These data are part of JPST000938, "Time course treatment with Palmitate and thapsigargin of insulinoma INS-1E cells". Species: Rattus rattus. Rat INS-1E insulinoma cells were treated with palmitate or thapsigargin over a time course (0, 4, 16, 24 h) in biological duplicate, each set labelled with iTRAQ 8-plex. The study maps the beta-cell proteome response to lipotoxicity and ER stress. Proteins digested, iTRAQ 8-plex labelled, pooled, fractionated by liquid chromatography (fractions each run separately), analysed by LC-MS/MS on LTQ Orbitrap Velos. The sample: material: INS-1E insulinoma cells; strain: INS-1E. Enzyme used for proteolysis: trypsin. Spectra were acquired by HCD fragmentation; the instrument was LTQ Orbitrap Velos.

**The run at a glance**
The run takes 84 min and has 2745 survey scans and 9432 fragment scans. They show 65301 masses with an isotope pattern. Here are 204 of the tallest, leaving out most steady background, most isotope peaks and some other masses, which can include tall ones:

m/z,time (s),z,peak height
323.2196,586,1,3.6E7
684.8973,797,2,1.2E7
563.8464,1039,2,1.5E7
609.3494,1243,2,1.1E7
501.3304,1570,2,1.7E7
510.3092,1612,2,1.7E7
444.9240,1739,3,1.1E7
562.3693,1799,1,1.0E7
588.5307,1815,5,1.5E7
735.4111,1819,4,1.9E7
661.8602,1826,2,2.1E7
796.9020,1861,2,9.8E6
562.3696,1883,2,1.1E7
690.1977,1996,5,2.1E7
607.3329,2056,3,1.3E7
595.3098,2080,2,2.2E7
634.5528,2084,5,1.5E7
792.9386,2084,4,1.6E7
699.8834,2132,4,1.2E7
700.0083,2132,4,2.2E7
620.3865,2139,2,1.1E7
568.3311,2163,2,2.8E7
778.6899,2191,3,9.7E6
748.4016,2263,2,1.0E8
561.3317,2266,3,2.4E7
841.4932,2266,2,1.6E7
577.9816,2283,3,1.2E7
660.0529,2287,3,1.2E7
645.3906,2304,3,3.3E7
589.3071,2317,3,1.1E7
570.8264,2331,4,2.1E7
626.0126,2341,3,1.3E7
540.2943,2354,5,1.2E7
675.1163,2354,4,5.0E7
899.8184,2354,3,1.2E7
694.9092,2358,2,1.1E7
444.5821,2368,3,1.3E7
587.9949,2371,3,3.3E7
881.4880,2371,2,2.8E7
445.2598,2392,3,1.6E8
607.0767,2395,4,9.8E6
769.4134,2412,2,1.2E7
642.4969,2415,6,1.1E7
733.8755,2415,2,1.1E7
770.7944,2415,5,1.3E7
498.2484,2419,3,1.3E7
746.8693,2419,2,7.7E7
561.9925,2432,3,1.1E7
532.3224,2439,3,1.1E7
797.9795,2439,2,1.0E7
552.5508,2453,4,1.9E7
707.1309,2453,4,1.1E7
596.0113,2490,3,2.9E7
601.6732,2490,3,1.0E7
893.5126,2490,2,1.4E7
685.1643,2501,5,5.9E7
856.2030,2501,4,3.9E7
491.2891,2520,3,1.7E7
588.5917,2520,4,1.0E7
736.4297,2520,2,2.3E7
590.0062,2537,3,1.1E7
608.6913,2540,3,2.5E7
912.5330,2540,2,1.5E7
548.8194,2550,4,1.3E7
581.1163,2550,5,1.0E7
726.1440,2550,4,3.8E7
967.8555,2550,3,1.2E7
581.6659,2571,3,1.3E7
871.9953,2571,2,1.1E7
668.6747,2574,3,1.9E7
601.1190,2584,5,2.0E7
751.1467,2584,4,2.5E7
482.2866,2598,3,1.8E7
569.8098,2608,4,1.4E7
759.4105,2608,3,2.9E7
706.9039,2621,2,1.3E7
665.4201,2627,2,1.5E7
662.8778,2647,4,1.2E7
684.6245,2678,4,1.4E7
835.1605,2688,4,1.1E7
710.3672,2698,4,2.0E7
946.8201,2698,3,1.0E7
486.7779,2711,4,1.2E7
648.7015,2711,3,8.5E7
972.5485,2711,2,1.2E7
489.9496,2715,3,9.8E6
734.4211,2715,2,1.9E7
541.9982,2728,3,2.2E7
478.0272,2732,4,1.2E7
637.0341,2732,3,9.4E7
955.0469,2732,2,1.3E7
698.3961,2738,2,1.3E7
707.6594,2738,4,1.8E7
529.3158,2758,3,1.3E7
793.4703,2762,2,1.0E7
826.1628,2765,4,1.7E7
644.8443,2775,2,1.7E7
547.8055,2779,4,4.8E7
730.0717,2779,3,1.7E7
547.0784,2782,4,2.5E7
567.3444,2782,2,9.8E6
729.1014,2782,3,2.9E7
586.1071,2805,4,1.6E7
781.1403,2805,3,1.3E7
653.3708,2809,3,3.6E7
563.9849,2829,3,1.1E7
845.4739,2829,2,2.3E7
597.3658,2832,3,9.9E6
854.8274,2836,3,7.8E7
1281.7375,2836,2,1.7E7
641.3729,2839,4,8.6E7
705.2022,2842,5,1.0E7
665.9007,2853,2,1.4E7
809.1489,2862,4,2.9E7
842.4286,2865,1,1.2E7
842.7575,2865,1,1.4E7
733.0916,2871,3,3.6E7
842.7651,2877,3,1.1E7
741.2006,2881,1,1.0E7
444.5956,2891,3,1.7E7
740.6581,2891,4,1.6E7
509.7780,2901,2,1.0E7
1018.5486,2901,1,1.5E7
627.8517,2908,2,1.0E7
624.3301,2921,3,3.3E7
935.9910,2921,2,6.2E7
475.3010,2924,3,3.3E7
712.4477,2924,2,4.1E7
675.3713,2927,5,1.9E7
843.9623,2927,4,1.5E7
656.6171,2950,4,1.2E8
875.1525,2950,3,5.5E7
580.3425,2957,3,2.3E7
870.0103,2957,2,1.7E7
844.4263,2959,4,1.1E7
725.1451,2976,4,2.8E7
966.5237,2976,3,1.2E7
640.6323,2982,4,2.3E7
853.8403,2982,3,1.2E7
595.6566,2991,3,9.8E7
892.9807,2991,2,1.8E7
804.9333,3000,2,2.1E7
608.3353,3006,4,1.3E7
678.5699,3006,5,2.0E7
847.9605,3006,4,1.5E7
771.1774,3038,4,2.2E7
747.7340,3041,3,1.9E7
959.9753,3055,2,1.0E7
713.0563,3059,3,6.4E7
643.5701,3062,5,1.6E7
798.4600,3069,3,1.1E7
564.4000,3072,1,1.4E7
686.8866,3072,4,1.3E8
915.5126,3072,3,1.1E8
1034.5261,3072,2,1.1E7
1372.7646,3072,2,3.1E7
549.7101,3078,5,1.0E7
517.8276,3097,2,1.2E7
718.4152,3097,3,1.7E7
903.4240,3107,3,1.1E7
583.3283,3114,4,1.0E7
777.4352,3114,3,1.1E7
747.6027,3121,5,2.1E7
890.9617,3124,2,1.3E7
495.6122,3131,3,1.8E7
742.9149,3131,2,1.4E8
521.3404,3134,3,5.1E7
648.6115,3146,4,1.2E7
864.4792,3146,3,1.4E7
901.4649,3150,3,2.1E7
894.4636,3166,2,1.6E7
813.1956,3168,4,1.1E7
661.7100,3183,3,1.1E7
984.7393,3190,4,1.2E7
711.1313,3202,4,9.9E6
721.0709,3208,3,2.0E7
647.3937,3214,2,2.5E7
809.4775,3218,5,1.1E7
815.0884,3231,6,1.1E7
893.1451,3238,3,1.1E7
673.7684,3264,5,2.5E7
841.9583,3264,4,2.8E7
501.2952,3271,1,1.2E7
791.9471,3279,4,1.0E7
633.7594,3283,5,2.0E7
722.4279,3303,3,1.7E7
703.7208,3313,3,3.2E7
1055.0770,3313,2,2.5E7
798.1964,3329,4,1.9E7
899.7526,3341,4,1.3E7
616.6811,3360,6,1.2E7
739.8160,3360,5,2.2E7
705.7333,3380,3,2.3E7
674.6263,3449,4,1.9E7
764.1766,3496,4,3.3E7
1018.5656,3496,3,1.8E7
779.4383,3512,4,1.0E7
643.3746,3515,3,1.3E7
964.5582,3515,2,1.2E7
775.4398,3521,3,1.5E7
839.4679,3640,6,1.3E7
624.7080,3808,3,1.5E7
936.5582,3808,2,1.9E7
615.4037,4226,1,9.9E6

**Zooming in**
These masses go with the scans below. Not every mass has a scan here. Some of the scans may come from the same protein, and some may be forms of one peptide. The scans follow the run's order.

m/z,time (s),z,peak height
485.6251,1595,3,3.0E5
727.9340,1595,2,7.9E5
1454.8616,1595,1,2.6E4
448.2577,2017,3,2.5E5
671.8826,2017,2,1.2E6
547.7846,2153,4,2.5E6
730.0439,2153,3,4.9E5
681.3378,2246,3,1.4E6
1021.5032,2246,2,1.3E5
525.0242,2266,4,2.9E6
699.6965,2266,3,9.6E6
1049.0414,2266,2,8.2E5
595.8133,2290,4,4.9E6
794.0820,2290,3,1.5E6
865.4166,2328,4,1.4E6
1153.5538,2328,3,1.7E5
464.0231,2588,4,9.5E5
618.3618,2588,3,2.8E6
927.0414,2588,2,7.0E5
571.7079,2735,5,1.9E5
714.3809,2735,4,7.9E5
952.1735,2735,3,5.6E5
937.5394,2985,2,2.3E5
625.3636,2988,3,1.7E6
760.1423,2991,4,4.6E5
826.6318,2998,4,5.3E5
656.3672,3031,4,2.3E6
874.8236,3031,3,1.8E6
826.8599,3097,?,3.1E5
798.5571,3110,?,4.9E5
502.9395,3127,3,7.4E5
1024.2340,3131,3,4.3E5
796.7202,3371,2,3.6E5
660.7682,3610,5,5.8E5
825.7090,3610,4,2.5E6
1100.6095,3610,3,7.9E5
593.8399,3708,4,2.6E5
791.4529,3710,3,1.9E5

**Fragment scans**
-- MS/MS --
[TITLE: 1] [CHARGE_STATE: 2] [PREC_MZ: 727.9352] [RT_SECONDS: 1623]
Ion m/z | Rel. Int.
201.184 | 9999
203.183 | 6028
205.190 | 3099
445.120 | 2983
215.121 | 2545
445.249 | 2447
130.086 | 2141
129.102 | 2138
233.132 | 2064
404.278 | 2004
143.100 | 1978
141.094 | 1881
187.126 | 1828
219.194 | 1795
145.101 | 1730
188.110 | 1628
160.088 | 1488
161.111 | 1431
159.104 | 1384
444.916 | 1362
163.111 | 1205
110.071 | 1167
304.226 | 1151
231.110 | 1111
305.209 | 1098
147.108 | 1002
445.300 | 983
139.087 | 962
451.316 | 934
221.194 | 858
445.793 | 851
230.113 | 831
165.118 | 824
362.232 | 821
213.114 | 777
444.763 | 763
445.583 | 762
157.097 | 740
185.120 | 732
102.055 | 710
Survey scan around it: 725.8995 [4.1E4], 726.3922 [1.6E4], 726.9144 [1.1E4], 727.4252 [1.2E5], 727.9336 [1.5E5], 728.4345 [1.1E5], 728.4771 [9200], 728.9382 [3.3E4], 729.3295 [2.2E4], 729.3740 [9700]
What each peak is:
m/z 451.316: y1
m/z 404.278: b1
m/z 102.055: E immonium
m/z 305.209: tag ion
Likeliest peptide: [iTRAQ8plex]-VTQEEIK[iTRAQ8plex]
Conf.: strong
From: Histone deacetylase complex subunit SAP18 (Sap18, G3V7F6, Rattus norvegicus)

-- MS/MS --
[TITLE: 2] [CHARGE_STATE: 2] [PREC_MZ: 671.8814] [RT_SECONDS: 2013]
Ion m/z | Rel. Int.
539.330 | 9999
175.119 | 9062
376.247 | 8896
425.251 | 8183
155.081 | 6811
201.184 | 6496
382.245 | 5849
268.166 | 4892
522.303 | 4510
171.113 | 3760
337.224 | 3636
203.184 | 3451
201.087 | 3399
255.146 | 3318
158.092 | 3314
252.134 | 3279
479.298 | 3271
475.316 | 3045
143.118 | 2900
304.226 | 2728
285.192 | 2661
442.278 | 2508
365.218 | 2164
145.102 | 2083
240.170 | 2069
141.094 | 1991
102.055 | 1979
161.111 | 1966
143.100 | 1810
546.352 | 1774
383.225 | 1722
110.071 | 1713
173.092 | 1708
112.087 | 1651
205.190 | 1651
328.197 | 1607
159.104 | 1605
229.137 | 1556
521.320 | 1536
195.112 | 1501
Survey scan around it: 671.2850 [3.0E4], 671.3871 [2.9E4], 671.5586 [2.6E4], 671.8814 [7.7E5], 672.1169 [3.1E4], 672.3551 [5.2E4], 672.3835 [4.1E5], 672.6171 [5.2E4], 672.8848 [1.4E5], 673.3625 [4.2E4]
What each peak is:
m/z 175.119: y1
m/z 442.278: y4
m/z 539.330: y5
m/z 376.247: b1
m/z 475.316: b2
m/z 546.352: b3
m/z 158.092: y1-NH3
m/z 328.197: y3-NH3
m/z 425.251: y4-NH3
m/z 522.303: y5-NH3
m/z 252.134: int. PPG
m/z 268.166: int. PGL
m/z 365.218: int. PPGL
m/z 102.055: E immonium
m/z 112.087: R-NH3 immonium
Likeliest peptide: [iTRAQ8plex]-AVAEEPPGLR
Conf.: very strong
From: ATP-binding cassette sub-family F member 1 (Abcf1, Q6MG08, Rattus norvegicus)

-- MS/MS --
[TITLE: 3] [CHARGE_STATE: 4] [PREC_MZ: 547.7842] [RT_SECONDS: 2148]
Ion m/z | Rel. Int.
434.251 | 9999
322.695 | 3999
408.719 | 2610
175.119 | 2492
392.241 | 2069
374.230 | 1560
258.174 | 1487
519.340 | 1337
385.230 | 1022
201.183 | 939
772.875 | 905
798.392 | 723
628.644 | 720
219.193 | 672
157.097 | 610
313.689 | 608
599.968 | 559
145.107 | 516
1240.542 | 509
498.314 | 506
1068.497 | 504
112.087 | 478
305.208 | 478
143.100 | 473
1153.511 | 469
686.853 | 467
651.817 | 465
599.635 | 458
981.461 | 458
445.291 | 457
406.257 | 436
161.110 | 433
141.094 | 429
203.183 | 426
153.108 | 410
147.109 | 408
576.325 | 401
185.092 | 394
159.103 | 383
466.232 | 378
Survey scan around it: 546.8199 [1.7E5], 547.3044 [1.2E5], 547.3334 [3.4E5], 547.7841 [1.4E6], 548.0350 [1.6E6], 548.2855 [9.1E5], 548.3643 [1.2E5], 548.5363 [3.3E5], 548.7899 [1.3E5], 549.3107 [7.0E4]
What each peak is:
m/z 175.119: y1
m/z 258.174: y4^2
m/z 322.695: y5^2
m/z 408.719: y7^2
m/z 466.232: y8^2
m/z 651.817: y11^2
m/z 599.635: y16^3
m/z 392.241: b1
m/z 576.325: b3
m/z 686.853: b10^2
m/z 772.875: b12^2
m/z 385.230: y3-NH3
m/z 498.314: y4-NH3
m/z 313.689: y5-H2O^2
m/z 157.097: int. PS-CO
m/z 185.092: int. PS
m/z 112.087: R-NH3 immonium
m/z 305.208: tag ion
m/z 599.968: y16^3+i
Likeliest peptide: [iTRAQ8plex]-SPSPGRLEEDGDELARR
Conf.: very strong
From: Oxygen-dependent coproporphyrinogen-III oxidase, mitochondrial (Cpox, Q3B7D0, Rattus norvegicus)

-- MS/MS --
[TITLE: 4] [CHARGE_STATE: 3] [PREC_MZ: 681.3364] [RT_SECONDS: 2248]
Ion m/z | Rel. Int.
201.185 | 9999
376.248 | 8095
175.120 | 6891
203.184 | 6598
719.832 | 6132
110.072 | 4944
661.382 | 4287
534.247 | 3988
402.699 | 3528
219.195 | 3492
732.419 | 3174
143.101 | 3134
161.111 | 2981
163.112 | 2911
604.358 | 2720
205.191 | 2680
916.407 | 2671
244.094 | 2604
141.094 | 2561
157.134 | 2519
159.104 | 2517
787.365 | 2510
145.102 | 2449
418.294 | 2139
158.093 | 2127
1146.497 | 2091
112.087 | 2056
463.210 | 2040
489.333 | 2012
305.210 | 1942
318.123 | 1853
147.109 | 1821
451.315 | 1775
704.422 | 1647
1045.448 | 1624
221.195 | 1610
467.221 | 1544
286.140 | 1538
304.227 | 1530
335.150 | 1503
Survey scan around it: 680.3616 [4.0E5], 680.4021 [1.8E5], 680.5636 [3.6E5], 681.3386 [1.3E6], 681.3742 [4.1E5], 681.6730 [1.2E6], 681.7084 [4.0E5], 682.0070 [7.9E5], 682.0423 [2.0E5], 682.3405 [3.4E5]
What each peak is:
m/z 175.120: y1
m/z 335.150: y2
m/z 463.210: y3
m/z 534.247: y4
m/z 402.699: y6^2
m/z 467.221: y7^2
m/z 719.832: y12^2
m/z 376.248: b1
m/z 489.333: b2
m/z 604.358: b3
m/z 661.382: b4
m/z 732.419: b5
m/z 158.093: y1-NH3
m/z 318.123: y2-NH3
m/z 787.365: y6-NH3
m/z 916.407: y7-NH3
m/z 1045.448: y8-NH3
m/z 1146.497: y9-NH3
m/z 704.422: a5
m/z 244.094: int. EN
m/z 286.140: int. LDG
m/z 112.087: R-NH3 immonium
m/z 305.210: tag ion
Likeliest peptide: [iTRAQ8plex]-ALDGAFTEENRAQC[Carbamidomethyl]R
Conf.: very strong
From: Talin 1 (Tln1, G3V852, Rattus norvegicus)

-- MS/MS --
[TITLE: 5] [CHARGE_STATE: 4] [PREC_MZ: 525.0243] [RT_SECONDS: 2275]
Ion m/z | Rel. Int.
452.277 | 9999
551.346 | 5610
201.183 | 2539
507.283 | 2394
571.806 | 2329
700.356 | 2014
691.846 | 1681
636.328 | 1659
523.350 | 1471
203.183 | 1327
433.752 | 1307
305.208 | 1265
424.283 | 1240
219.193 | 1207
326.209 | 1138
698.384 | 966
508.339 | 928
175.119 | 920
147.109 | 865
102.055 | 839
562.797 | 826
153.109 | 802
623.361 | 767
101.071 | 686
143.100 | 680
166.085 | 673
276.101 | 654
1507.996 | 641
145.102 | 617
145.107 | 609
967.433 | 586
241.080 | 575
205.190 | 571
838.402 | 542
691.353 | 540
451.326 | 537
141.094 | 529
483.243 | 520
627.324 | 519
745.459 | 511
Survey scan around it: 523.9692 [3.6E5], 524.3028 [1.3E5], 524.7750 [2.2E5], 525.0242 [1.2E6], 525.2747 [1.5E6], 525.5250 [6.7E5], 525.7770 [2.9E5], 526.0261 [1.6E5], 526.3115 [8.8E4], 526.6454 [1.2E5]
What each peak is:
m/z 508.339: y2
m/z 623.361: y3
m/z 433.752: y5^2
m/z 507.283: y6^2
m/z 571.806: y7^2
m/z 636.328: y8^2
m/z 700.356: y9^2
m/z 452.277: b1
m/z 551.346: b2
m/z 698.384: b3
m/z 562.797: y7-H2O^2
m/z 627.324: y8-H2O^2
m/z 691.353: y9-H2O^2
m/z 691.846: y9-NH3^2
m/z 424.283: a1
m/z 523.350: a2
m/z 276.101: int. M[Oxidation]Q
m/z 101.071: Q immonium
m/z 102.055: E immonium
m/z 305.208: tag ion
Likeliest peptide: [iTRAQ8plex]-FVM[Oxidation]QEEFSRDGK[iTRAQ8plex]
Conf.: very strong
From: Protein disulfide-isomerase A3 (Pdia3, P11598, Rattus norvegicus)

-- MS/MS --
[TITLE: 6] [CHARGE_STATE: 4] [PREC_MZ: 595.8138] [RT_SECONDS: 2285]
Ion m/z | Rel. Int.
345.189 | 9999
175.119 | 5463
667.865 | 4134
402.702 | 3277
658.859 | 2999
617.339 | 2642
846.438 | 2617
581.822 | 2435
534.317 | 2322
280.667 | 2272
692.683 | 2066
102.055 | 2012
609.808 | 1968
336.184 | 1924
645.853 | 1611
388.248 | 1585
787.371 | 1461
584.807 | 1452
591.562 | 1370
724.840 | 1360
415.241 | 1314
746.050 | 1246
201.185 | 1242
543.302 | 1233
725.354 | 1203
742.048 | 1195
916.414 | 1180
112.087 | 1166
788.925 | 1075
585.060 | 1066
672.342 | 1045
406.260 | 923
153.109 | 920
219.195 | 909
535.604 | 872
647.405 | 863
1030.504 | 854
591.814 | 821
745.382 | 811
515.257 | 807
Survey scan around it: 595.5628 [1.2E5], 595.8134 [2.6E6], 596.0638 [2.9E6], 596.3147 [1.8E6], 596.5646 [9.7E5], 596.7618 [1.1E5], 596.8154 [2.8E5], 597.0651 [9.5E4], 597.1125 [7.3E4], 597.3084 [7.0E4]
What each peak is:
m/z 175.119: y1
m/z 280.667: y4^2
m/z 345.189: y5^2
m/z 402.702: y6^2
m/z 609.808: y10^2
m/z 535.604: y13^3
m/z 406.260: b1
m/z 534.317: b2
m/z 647.405: b3
m/z 581.822: b7^2
m/z 617.339: b8^2
m/z 667.865: b9^2
m/z 788.925: b11^2
m/z 846.438: b12^2
m/z 415.241: y3-NH3
m/z 543.302: y4-NH3
m/z 672.342: y5-NH3
m/z 336.184: y5-H2O^2
m/z 787.371: y6-NH3
m/z 916.414: y7-NH3
m/z 515.257: y8-NH3^2
m/z 658.859: b9-H2O^2
m/z 591.562: prec-NH3^4
m/z 102.055: E immonium
m/z 112.087: R-NH3 immonium
m/z 591.814: prec-NH3^4+i
Likeliest peptide: [iTRAQ8plex]-TQLERTEATLEDEQTRR
Conf.: very strong
From: Ribosome-binding protein 1 (Rrbp1, F1M853, Rattus norvegicus)

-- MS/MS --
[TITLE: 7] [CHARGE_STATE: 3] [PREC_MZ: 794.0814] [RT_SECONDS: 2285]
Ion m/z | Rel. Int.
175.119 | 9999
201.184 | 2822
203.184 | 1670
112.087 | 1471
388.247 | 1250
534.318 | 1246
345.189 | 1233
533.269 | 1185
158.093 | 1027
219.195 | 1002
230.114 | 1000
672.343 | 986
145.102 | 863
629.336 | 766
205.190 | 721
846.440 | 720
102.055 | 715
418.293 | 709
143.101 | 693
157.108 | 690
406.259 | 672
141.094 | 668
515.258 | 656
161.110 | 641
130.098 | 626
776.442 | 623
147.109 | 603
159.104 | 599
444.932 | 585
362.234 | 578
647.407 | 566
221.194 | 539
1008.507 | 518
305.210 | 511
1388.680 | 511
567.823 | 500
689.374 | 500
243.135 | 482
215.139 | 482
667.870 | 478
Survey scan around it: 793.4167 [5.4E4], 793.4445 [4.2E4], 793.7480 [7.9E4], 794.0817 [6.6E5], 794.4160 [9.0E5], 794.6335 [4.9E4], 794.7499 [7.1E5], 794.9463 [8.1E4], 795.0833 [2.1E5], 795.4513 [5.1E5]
Same neutral mass as scan 6, in a different charge state and at about the same time. The peaks in common include scan 6's b1, b2, b3, b9^2, b12^2, y1 and y5^2.
What each peak is:
m/z 175.119: y1
m/z 689.374: y5
m/z 345.189: y5^2
m/z 406.259: b1
m/z 534.318: b2
m/z 647.407: b3
m/z 776.442: b4
m/z 667.870: b9^2
m/z 846.440: b12^2
m/z 157.108: y1-H2O
m/z 158.093: y1-NH3
m/z 672.343: y5-NH3
m/z 515.258: y8-NH3^2
m/z 215.139: int. TL
m/z 230.114: int. QT
m/z 243.135: int. LE
m/z 102.055: E immonium
m/z 112.087: R-NH3 immonium
m/z 305.210: tag ion
Likeliest peptide: [iTRAQ8plex]-TQLERTEATLEDEQTRR
Conf.: strong
From: Ribosome-binding protein 1 (Rrbp1, F1M853, Rattus norvegicus)

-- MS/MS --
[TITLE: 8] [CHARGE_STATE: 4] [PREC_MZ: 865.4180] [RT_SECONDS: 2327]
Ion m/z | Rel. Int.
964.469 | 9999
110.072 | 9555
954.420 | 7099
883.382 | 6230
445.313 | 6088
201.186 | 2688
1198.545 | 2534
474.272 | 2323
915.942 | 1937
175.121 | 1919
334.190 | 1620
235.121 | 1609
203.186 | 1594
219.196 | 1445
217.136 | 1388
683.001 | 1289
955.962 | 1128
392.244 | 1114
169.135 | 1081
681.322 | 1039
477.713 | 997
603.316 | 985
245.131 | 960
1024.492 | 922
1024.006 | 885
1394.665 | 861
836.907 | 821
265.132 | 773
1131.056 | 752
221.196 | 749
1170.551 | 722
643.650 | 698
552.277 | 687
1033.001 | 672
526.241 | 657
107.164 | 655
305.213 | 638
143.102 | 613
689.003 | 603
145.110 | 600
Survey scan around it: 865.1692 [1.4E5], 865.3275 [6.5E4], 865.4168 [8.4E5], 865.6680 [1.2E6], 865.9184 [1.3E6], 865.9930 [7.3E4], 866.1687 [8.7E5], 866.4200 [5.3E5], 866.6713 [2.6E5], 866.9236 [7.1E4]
What each peak is:
m/z 175.121: y1
m/z 474.272: y4
m/z 603.316: y5
m/z 836.907: y11^2
m/z 915.942: y13^2
m/z 964.469: y14^2
m/z 1033.001: y15^2
m/z 689.003: y15^3
m/z 1131.056: y17^2
m/z 392.244: b1
m/z 552.277: b2
m/z 681.322: b3
m/z 883.382: b5
m/z 954.420: b6
m/z 1198.545: b8
m/z 1394.665: b10
m/z 955.962: y14-NH3^2
m/z 1024.006: y15-H2O^2
m/z 1024.492: y15-NH3^2
m/z 1170.551: a8
m/z 217.136: int. PF-CO
m/z 235.121: int. HP
m/z 245.131: int. PF
m/z 334.190: int. PVH
m/z 110.072: H immonium
m/z 305.213: tag ion
Likeliest peptide: [iTRAQ8plex]-SC[Carbamidomethyl]ESDAPFPVHPGTSEC[Carbamidomethyl]C[Carbamidomethyl]TK[iTRAQ8plex]EGLER
Conf.: strong
From: Vitamin D-binding protein (Gc, P04276, Rattus norvegicus)

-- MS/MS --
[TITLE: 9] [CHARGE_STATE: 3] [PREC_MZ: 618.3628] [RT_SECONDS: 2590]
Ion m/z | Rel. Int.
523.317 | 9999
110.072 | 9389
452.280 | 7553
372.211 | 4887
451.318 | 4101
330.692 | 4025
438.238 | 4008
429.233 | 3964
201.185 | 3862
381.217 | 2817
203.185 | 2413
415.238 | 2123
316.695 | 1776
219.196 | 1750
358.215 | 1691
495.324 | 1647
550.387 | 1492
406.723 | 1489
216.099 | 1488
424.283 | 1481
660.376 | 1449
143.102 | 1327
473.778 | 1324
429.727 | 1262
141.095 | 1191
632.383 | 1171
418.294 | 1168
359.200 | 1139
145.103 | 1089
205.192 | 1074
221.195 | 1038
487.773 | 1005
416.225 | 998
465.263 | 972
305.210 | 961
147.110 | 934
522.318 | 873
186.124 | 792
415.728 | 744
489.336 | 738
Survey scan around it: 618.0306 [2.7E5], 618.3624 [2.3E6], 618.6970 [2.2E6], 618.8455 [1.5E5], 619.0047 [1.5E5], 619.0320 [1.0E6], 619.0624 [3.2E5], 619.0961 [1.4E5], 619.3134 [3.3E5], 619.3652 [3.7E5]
What each peak is:
m/z 451.318: y1
m/z 550.387: y2
m/z 452.280: b1
m/z 523.317: b2
m/z 660.376: b3
m/z 330.692: b3^2
m/z 381.217: b4^2
m/z 438.238: b5^2
m/z 487.773: b6^2
m/z 372.211: b4-H2O^2
m/z 429.233: b5-H2O^2
m/z 429.727: b5-NH3^2
m/z 424.283: a1
m/z 495.324: a2
m/z 632.383: a3
m/z 216.099: int. TN
m/z 110.072: H immonium
m/z 305.210: tag ion
Likeliest peptide: [iTRAQ8plex]-FAHTNVESLVK[iTRAQ8plex]
Conf.: very strong
From: Protein disulfide-isomerase A3 (Pdia3, P11598, Rattus norvegicus)

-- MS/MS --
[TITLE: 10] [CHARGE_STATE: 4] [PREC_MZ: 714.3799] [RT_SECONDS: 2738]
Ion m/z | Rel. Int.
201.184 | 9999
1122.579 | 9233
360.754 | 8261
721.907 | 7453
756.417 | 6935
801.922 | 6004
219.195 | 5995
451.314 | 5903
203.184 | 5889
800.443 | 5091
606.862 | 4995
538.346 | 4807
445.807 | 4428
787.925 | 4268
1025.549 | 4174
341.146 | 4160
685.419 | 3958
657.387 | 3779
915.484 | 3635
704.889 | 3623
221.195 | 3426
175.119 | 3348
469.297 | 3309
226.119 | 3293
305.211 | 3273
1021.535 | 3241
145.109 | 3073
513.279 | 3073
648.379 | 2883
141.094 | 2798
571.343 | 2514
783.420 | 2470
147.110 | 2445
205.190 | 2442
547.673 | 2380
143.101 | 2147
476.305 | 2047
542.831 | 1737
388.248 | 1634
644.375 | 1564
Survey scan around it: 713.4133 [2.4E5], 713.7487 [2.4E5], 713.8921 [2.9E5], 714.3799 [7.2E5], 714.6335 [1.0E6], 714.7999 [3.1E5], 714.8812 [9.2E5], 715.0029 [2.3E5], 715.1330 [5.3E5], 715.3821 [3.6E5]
What each peak is:
m/z 451.314: y1
m/z 538.346: y2
m/z 685.419: y3
m/z 800.443: y4
m/z 1025.549: y6
m/z 513.279: y6^2
m/z 469.297: b3^2
m/z 542.831: b4^2
m/z 571.343: b5^2
m/z 606.862: b6^2
m/z 657.387: b7^2
m/z 721.907: b8^2
m/z 801.922: b9^2
m/z 915.484: b11^2
m/z 783.420: y4-NH3
m/z 1122.579: y7-NH3
m/z 648.379: b7-H2O^2
m/z 226.119: int. PQ
m/z 341.146: int. PQD
m/z 305.211: tag ion
Likeliest peptide: [iTRAQ8plex]-AK[iTRAQ8plex]EFGATEC[Carbamidomethyl]INPQDFSK[iTRAQ8plex]
Conf.: very strong
From: Alcohol dehydrogenase class-3 (Adh5, P12711, Rattus norvegicus)

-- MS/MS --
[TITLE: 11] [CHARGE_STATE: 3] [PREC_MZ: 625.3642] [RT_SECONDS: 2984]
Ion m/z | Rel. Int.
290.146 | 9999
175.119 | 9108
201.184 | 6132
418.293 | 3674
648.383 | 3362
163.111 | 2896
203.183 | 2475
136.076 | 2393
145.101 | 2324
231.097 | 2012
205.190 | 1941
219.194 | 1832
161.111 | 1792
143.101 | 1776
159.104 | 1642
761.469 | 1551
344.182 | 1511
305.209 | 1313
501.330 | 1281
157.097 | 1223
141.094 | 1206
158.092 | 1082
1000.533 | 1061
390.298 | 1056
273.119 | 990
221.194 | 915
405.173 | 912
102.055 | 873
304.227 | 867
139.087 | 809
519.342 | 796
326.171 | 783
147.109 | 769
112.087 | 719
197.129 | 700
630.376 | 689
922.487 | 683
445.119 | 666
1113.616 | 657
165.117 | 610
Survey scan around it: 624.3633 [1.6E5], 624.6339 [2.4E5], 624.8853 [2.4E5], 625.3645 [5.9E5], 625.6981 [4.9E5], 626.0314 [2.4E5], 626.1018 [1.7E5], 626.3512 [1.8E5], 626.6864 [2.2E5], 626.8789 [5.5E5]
What each peak is:
m/z 175.119: y1
m/z 290.146: y2
m/z 405.173: y3
m/z 1000.533: y5
m/z 1113.616: y6
m/z 418.293: b1
m/z 519.342: b2
m/z 648.383: b3
m/z 761.469: b4
m/z 158.092: y1-NH3
m/z 273.119: y2-NH3
m/z 501.330: b2-H2O
m/z 630.376: b3-H2O
m/z 390.298: a1
m/z 231.097: int. TE
m/z 326.171: int. TEL-H2O
m/z 344.182: int. TEL
m/z 102.055: E immonium
m/z 112.087: R-NH3 immonium
m/z 136.076: Y immonium
m/z 305.209: tag ion
Likeliest peptide: [iTRAQ8plex]-ITELLYK[iTRAQ8plex]DDR
Conf.: very strong
From: Leucine-rich PPR motif-containing protein, mitochondrial (Lrpprc, Q5SGE0, Rattus norvegicus)

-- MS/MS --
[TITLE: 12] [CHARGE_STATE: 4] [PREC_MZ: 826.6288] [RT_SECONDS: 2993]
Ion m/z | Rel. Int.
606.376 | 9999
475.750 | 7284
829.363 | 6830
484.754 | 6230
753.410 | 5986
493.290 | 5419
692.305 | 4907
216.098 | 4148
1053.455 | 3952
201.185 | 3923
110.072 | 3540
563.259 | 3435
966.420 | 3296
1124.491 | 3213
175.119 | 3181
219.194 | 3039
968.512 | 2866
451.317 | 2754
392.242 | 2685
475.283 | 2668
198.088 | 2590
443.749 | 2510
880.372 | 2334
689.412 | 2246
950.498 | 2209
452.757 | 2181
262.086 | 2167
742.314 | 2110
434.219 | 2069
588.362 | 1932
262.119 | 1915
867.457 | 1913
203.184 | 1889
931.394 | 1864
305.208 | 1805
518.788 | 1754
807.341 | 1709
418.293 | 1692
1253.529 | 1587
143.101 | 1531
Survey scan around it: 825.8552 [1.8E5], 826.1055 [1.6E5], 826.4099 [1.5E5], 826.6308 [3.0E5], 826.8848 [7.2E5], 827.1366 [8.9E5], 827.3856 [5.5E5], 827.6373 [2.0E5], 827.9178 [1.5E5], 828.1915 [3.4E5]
What each peak is:
m/z 175.119: y1
m/z 434.219: y3
m/z 563.259: y4
m/z 692.305: y5
m/z 829.363: y6
m/z 966.420: y7
m/z 1053.455: y8
m/z 1124.491: y9
m/z 1253.529: y10
m/z 742.314: y12^2
m/z 880.372: y14^2
m/z 392.242: b1
m/z 493.290: b2
m/z 606.376: b3
m/z 753.410: b4
m/z 867.457: b5
m/z 968.512: b6
m/z 475.283: b2-H2O
m/z 588.362: b3-H2O
m/z 689.412: b4-CH4SO
m/z 950.498: b6-H2O
m/z 198.088: int. NT-H2O
m/z 216.098: int. NT
m/z 262.086: int. M[Oxidation]N
m/z 262.119: int. FN
m/z 110.072: H immonium
m/z 305.208: tag ion
Likeliest peptide: [iTRAQ8plex]-STLM[Oxidation]NTLFNTTFETEEASHHEEC[Carbamidomethyl]VR
Conf.: very strong
From: Septin (Septin8, A0A0G2K7G7, Rattus norvegicus)

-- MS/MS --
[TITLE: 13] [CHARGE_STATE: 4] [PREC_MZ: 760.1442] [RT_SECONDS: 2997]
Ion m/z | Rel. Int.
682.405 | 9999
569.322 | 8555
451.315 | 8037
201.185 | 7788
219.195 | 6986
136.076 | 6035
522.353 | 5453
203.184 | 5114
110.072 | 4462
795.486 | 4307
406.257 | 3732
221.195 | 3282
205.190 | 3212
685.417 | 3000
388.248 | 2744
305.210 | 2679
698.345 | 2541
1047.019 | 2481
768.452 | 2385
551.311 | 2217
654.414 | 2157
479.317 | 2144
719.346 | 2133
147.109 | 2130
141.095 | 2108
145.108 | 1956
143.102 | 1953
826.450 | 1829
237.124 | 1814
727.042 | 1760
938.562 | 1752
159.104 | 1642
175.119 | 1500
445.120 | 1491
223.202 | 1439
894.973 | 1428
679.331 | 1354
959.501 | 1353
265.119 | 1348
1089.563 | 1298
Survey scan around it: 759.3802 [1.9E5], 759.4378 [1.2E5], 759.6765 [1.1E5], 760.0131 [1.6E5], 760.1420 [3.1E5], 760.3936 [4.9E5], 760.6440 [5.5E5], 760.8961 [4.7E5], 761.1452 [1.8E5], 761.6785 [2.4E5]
What each peak is:
m/z 451.315: y1
m/z 522.353: y2
m/z 685.417: y3
m/z 406.257: b1
m/z 569.322: b2
m/z 682.405: b3
m/z 795.486: b4
m/z 719.346: b9^2
m/z 679.331: b14^3
m/z 1047.019: b15^2
m/z 698.345: b15^3
m/z 768.452: y4-CH4SO
m/z 938.562: y6-CH4SO
m/z 551.311: b2-H2O
m/z 894.973: b12-NH3^2
m/z 654.414: a3
m/z 110.072: H immonium
m/z 136.076: Y immonium
m/z 305.210: tag ion
Likeliest peptide: [iTRAQ8plex]-TYILTC[Carbamidomethyl]EHDVLRDDGIM[Oxidation]YAK[iTRAQ8plex]
Conf.: very strong
From: Neutral cholesterol ester hydrolase 1 (Nceh1, B2GV54, Rattus norvegicus)

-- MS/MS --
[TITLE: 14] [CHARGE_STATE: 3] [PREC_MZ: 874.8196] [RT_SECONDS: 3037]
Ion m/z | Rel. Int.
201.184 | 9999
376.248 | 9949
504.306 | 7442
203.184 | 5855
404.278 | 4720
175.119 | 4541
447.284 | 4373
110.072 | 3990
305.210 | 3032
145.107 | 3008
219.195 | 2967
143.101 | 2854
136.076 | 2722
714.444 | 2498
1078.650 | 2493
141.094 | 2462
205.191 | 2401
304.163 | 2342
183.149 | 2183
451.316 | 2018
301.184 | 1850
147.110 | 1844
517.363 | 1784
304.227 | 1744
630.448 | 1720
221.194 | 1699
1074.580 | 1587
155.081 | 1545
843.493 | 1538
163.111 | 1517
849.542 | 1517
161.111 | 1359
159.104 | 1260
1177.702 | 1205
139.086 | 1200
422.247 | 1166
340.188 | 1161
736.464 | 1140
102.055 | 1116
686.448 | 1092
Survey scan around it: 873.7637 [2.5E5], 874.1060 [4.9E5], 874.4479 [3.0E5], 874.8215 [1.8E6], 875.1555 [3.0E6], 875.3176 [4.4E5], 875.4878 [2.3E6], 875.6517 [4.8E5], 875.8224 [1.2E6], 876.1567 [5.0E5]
What each peak is:
m/z 175.119: y1
m/z 304.163: y2
m/z 736.464: y3
m/z 849.542: y4
m/z 1078.650: y6
m/z 1177.702: y7
m/z 376.248: b1
m/z 447.284: b2
m/z 504.306: b3
m/z 714.444: b5
m/z 843.493: b6
m/z 1074.580: b9
m/z 686.448: a5
m/z 340.188: int. PLE
m/z 102.055: E immonium
m/z 305.210: tag ion
Likeliest peptide: [iTRAQ8plex]-AAGPLESSGIEEVTQLK[iTRAQ8plex]ER
Conf.: very strong
From: Ribosome-binding protein 1 (Rrbp1, F1M853, Rattus norvegicus)

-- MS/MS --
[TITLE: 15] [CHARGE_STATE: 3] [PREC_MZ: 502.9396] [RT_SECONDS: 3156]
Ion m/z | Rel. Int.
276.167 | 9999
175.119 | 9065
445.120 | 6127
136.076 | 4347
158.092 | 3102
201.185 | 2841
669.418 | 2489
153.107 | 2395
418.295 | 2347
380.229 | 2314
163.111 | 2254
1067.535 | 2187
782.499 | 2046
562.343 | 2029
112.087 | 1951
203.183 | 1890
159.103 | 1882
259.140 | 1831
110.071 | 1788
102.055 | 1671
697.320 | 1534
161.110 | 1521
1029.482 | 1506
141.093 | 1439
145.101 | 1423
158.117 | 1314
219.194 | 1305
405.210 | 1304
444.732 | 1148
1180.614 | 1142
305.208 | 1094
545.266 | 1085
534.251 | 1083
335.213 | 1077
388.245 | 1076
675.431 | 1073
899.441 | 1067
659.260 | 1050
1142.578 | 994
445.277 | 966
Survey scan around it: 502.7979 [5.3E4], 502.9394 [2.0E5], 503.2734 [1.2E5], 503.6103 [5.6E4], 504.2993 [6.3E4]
What each peak is: none made
Likeliest peptide: unidentified

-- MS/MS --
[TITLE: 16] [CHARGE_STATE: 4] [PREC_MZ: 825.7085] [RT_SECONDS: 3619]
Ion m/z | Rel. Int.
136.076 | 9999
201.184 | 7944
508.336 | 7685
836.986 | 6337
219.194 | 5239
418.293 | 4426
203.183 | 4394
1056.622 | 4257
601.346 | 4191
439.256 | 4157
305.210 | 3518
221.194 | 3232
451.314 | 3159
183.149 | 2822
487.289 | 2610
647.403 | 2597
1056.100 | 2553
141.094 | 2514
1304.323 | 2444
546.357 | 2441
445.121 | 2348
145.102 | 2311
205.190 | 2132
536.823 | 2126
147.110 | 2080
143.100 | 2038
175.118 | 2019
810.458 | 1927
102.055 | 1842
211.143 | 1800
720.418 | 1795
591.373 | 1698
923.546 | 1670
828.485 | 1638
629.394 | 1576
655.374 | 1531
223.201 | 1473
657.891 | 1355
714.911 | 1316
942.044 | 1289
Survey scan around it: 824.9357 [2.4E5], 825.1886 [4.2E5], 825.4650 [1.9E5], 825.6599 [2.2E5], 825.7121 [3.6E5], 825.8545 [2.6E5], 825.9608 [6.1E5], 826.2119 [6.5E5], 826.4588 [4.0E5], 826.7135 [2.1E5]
What each peak is:
m/z 451.314: y1
m/z 508.336: y2
m/z 655.374: y3
m/z 418.293: b1
m/z 546.357: b2
m/z 647.403: b3
m/z 810.458: b4
m/z 923.546: b5
m/z 836.986: b9^2
m/z 942.044: b11^2
m/z 1056.100: b13^2
m/z 591.373: y3-CH4SO
m/z 720.418: y4-CH4SO
m/z 629.394: b3-H2O
m/z 828.485: b9-NH3^2
m/z 439.256: int. PIID
m/z 102.055: E immonium
m/z 136.076: Y immonium
m/z 305.210: tag ion
Likeliest peptide: [iTRAQ8plex]-IQTYLESTK[iTRAQ8plex]PIIDLYEEM[Oxidation]GK[iTRAQ8plex]
Conf.: very strong
From: UMP-CMP kinase (Cmpk1, Q4KM73, Rattus norvegicus)

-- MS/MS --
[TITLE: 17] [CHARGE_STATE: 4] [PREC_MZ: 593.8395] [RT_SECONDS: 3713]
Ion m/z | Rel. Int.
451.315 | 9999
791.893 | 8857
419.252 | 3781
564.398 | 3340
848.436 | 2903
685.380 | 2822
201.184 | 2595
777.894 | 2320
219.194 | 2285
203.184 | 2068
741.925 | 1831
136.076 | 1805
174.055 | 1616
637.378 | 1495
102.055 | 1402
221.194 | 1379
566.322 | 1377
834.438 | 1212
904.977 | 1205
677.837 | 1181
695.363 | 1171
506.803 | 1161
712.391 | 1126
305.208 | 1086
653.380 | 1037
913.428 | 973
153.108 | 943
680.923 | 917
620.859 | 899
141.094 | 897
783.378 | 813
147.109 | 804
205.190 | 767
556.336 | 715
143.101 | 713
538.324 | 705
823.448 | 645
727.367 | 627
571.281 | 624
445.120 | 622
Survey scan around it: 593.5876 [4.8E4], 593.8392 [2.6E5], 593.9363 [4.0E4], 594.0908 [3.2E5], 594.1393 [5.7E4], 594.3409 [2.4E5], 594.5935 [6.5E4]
What each peak is:
m/z 451.315: y1
m/z 564.398: y2
m/z 680.923: y9^2
m/z 419.252: b1
m/z 566.322: b2
m/z 695.363: b3
m/z 913.428: b4
m/z 677.837: b8^2
m/z 727.367: b9^2
m/z 791.893: b10^2
m/z 848.436: b11^2
m/z 904.977: b12^2
m/z 783.378: b10-NH3^2
m/z 538.324: a2
m/z 102.055: E immonium
m/z 305.208: tag ion
Likeliest peptide: [iTRAQ8plex]-NFEW[Dioxidation]VADRVELLLK[iTRAQ8plex]
Conf.: strong
From: Bifunctional phosphoribosylaminoimidazole carboxylase/phosphoribosylaminoimidazole succinocarboxamide synthetase (Paics, P51583, Rattus norvegicus)

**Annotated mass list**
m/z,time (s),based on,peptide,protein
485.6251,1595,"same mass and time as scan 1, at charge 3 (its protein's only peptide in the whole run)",[iTRAQ8plex]-VTQEEIK[iTRAQ8plex],Sap18 (rests on one peptide)
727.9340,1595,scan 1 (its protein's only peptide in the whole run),[iTRAQ8plex]-VTQEEIK[iTRAQ8plex],Sap18 (rests on one peptide)
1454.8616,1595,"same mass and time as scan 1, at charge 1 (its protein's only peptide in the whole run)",[iTRAQ8plex]-VTQEEIK[iTRAQ8plex],Sap18 (rests on one peptide)
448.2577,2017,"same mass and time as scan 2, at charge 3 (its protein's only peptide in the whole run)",[iTRAQ8plex]-AVAEEPPGLR,Abcf1 (rests on one peptide)
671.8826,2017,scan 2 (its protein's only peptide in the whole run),[iTRAQ8plex]-AVAEEPPGLR,Abcf1 (rests on one peptide)
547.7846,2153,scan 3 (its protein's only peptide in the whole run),[iTRAQ8plex]-SPSPGRLEEDGDELARR,Cpox (rests on one peptide)
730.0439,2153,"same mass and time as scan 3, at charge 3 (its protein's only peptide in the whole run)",[iTRAQ8plex]-SPSPGRLEEDGDELARR,Cpox (rests on one peptide)
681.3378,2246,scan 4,[iTRAQ8plex]-ALDGAFTEENRAQC[Carbamidomethyl]R,Tln1
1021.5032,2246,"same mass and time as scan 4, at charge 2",[iTRAQ8plex]-ALDGAFTEENRAQC[Carbamidomethyl]R,Tln1
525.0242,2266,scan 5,[iTRAQ8plex]-FVM[Oxidation]QEEFSRDGK[iTRAQ8plex],Pdia3
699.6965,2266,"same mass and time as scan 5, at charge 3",[iTRAQ8plex]-FVM[Oxidation]QEEFSRDGK[iTRAQ8plex],Pdia3
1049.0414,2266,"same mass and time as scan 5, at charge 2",[iTRAQ8plex]-FVM[Oxidation]QEEFSRDGK[iTRAQ8plex],Pdia3
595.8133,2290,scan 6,[iTRAQ8plex]-TQLERTEATLEDEQTRR,Rrbp1
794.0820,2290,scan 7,[iTRAQ8plex]-TQLERTEATLEDEQTRR,Rrbp1
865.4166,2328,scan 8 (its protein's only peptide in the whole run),[iTRAQ8plex]-SC[Carbamidomethyl]ESDAPFPVHPGTSEC[Carbamidomethyl]C[Carbamidomethyl]TK[iTRAQ8plex]EGLER,Gc (rests on one peptide)
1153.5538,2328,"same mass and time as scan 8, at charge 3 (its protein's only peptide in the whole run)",[iTRAQ8plex]-SC[Carbamidomethyl]ESDAPFPVHPGTSEC[Carbamidomethyl]C[Carbamidomethyl]TK[iTRAQ8plex]EGLER,Gc (rests on one peptide)
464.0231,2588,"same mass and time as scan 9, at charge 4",[iTRAQ8plex]-FAHTNVESLVK[iTRAQ8plex],Pdia3
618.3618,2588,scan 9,[iTRAQ8plex]-FAHTNVESLVK[iTRAQ8plex],Pdia3
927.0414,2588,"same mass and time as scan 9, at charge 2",[iTRAQ8plex]-FAHTNVESLVK[iTRAQ8plex],Pdia3
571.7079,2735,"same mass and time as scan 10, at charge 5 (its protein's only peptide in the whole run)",[iTRAQ8plex]-AK[iTRAQ8plex]EFGATEC[Carbamidomethyl]INPQDFSK[iTRAQ8plex],Adh5 (rests on one peptide)
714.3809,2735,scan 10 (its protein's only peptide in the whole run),[iTRAQ8plex]-AK[iTRAQ8plex]EFGATEC[Carbamidomethyl]INPQDFSK[iTRAQ8plex],Adh5 (rests on one peptide)
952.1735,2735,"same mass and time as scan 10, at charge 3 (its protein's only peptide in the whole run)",[iTRAQ8plex]-AK[iTRAQ8plex]EFGATEC[Carbamidomethyl]INPQDFSK[iTRAQ8plex],Adh5 (rests on one peptide)
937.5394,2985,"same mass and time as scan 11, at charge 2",[iTRAQ8plex]-ITELLYK[iTRAQ8plex]DDR,Lrpprc
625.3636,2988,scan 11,[iTRAQ8plex]-ITELLYK[iTRAQ8plex]DDR,Lrpprc
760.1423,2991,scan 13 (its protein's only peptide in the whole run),[iTRAQ8plex]-TYILTC[Carbamidomethyl]EHDVLRDDGIM[Oxidation]YAK[iTRAQ8plex],Nceh1 (rests on one peptide)
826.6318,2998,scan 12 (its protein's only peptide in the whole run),[iTRAQ8plex]-STLM[Oxidation]NTLFNTTFETEEASHHEEC[Carbamidomethyl]VR,Septin8 (rests on one peptide)
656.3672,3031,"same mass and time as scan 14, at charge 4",[iTRAQ8plex]-AAGPLESSGIEEVTQLK[iTRAQ8plex]ER,Rrbp1
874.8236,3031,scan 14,[iTRAQ8plex]-AAGPLESSGIEEVTQLK[iTRAQ8plex]ER,Rrbp1
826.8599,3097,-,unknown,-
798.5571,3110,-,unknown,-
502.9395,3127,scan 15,unknown,-
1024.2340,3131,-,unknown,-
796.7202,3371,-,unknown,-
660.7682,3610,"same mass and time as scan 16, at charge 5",[iTRAQ8plex]-IQTYLESTK[iTRAQ8plex]PIIDLYEEM[Oxidation]GK[iTRAQ8plex],Cmpk1
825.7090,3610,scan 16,[iTRAQ8plex]-IQTYLESTK[iTRAQ8plex]PIIDLYEEM[Oxidation]GK[iTRAQ8plex],Cmpk1
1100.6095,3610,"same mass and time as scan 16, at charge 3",[iTRAQ8plex]-IQTYLESTK[iTRAQ8plex]PIIDLYEEM[Oxidation]GK[iTRAQ8plex],Cmpk1
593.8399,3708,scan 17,[iTRAQ8plex]-NFEW[Dioxidation]VADRVELLLK[iTRAQ8plex],Paics
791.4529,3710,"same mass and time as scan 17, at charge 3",[iTRAQ8plex]-NFEW[Dioxidation]VADRVELLLK[iTRAQ8plex],Paics

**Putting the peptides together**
- Scans 5 and 9: 2 peptides of Protein disulfide-isomerase A3 (Pdia3, P11598, Rattus norvegicus). These scans cover residues 184-194 and 336-347 of its 505 residues.
- Scans 6, 7 and 14: 2 peptides of Ribosome-binding protein 1 (Rrbp1, F1M853, Rattus norvegicus). These scans cover residues 1335-1351 and 1377-1395 of its 1453 residues.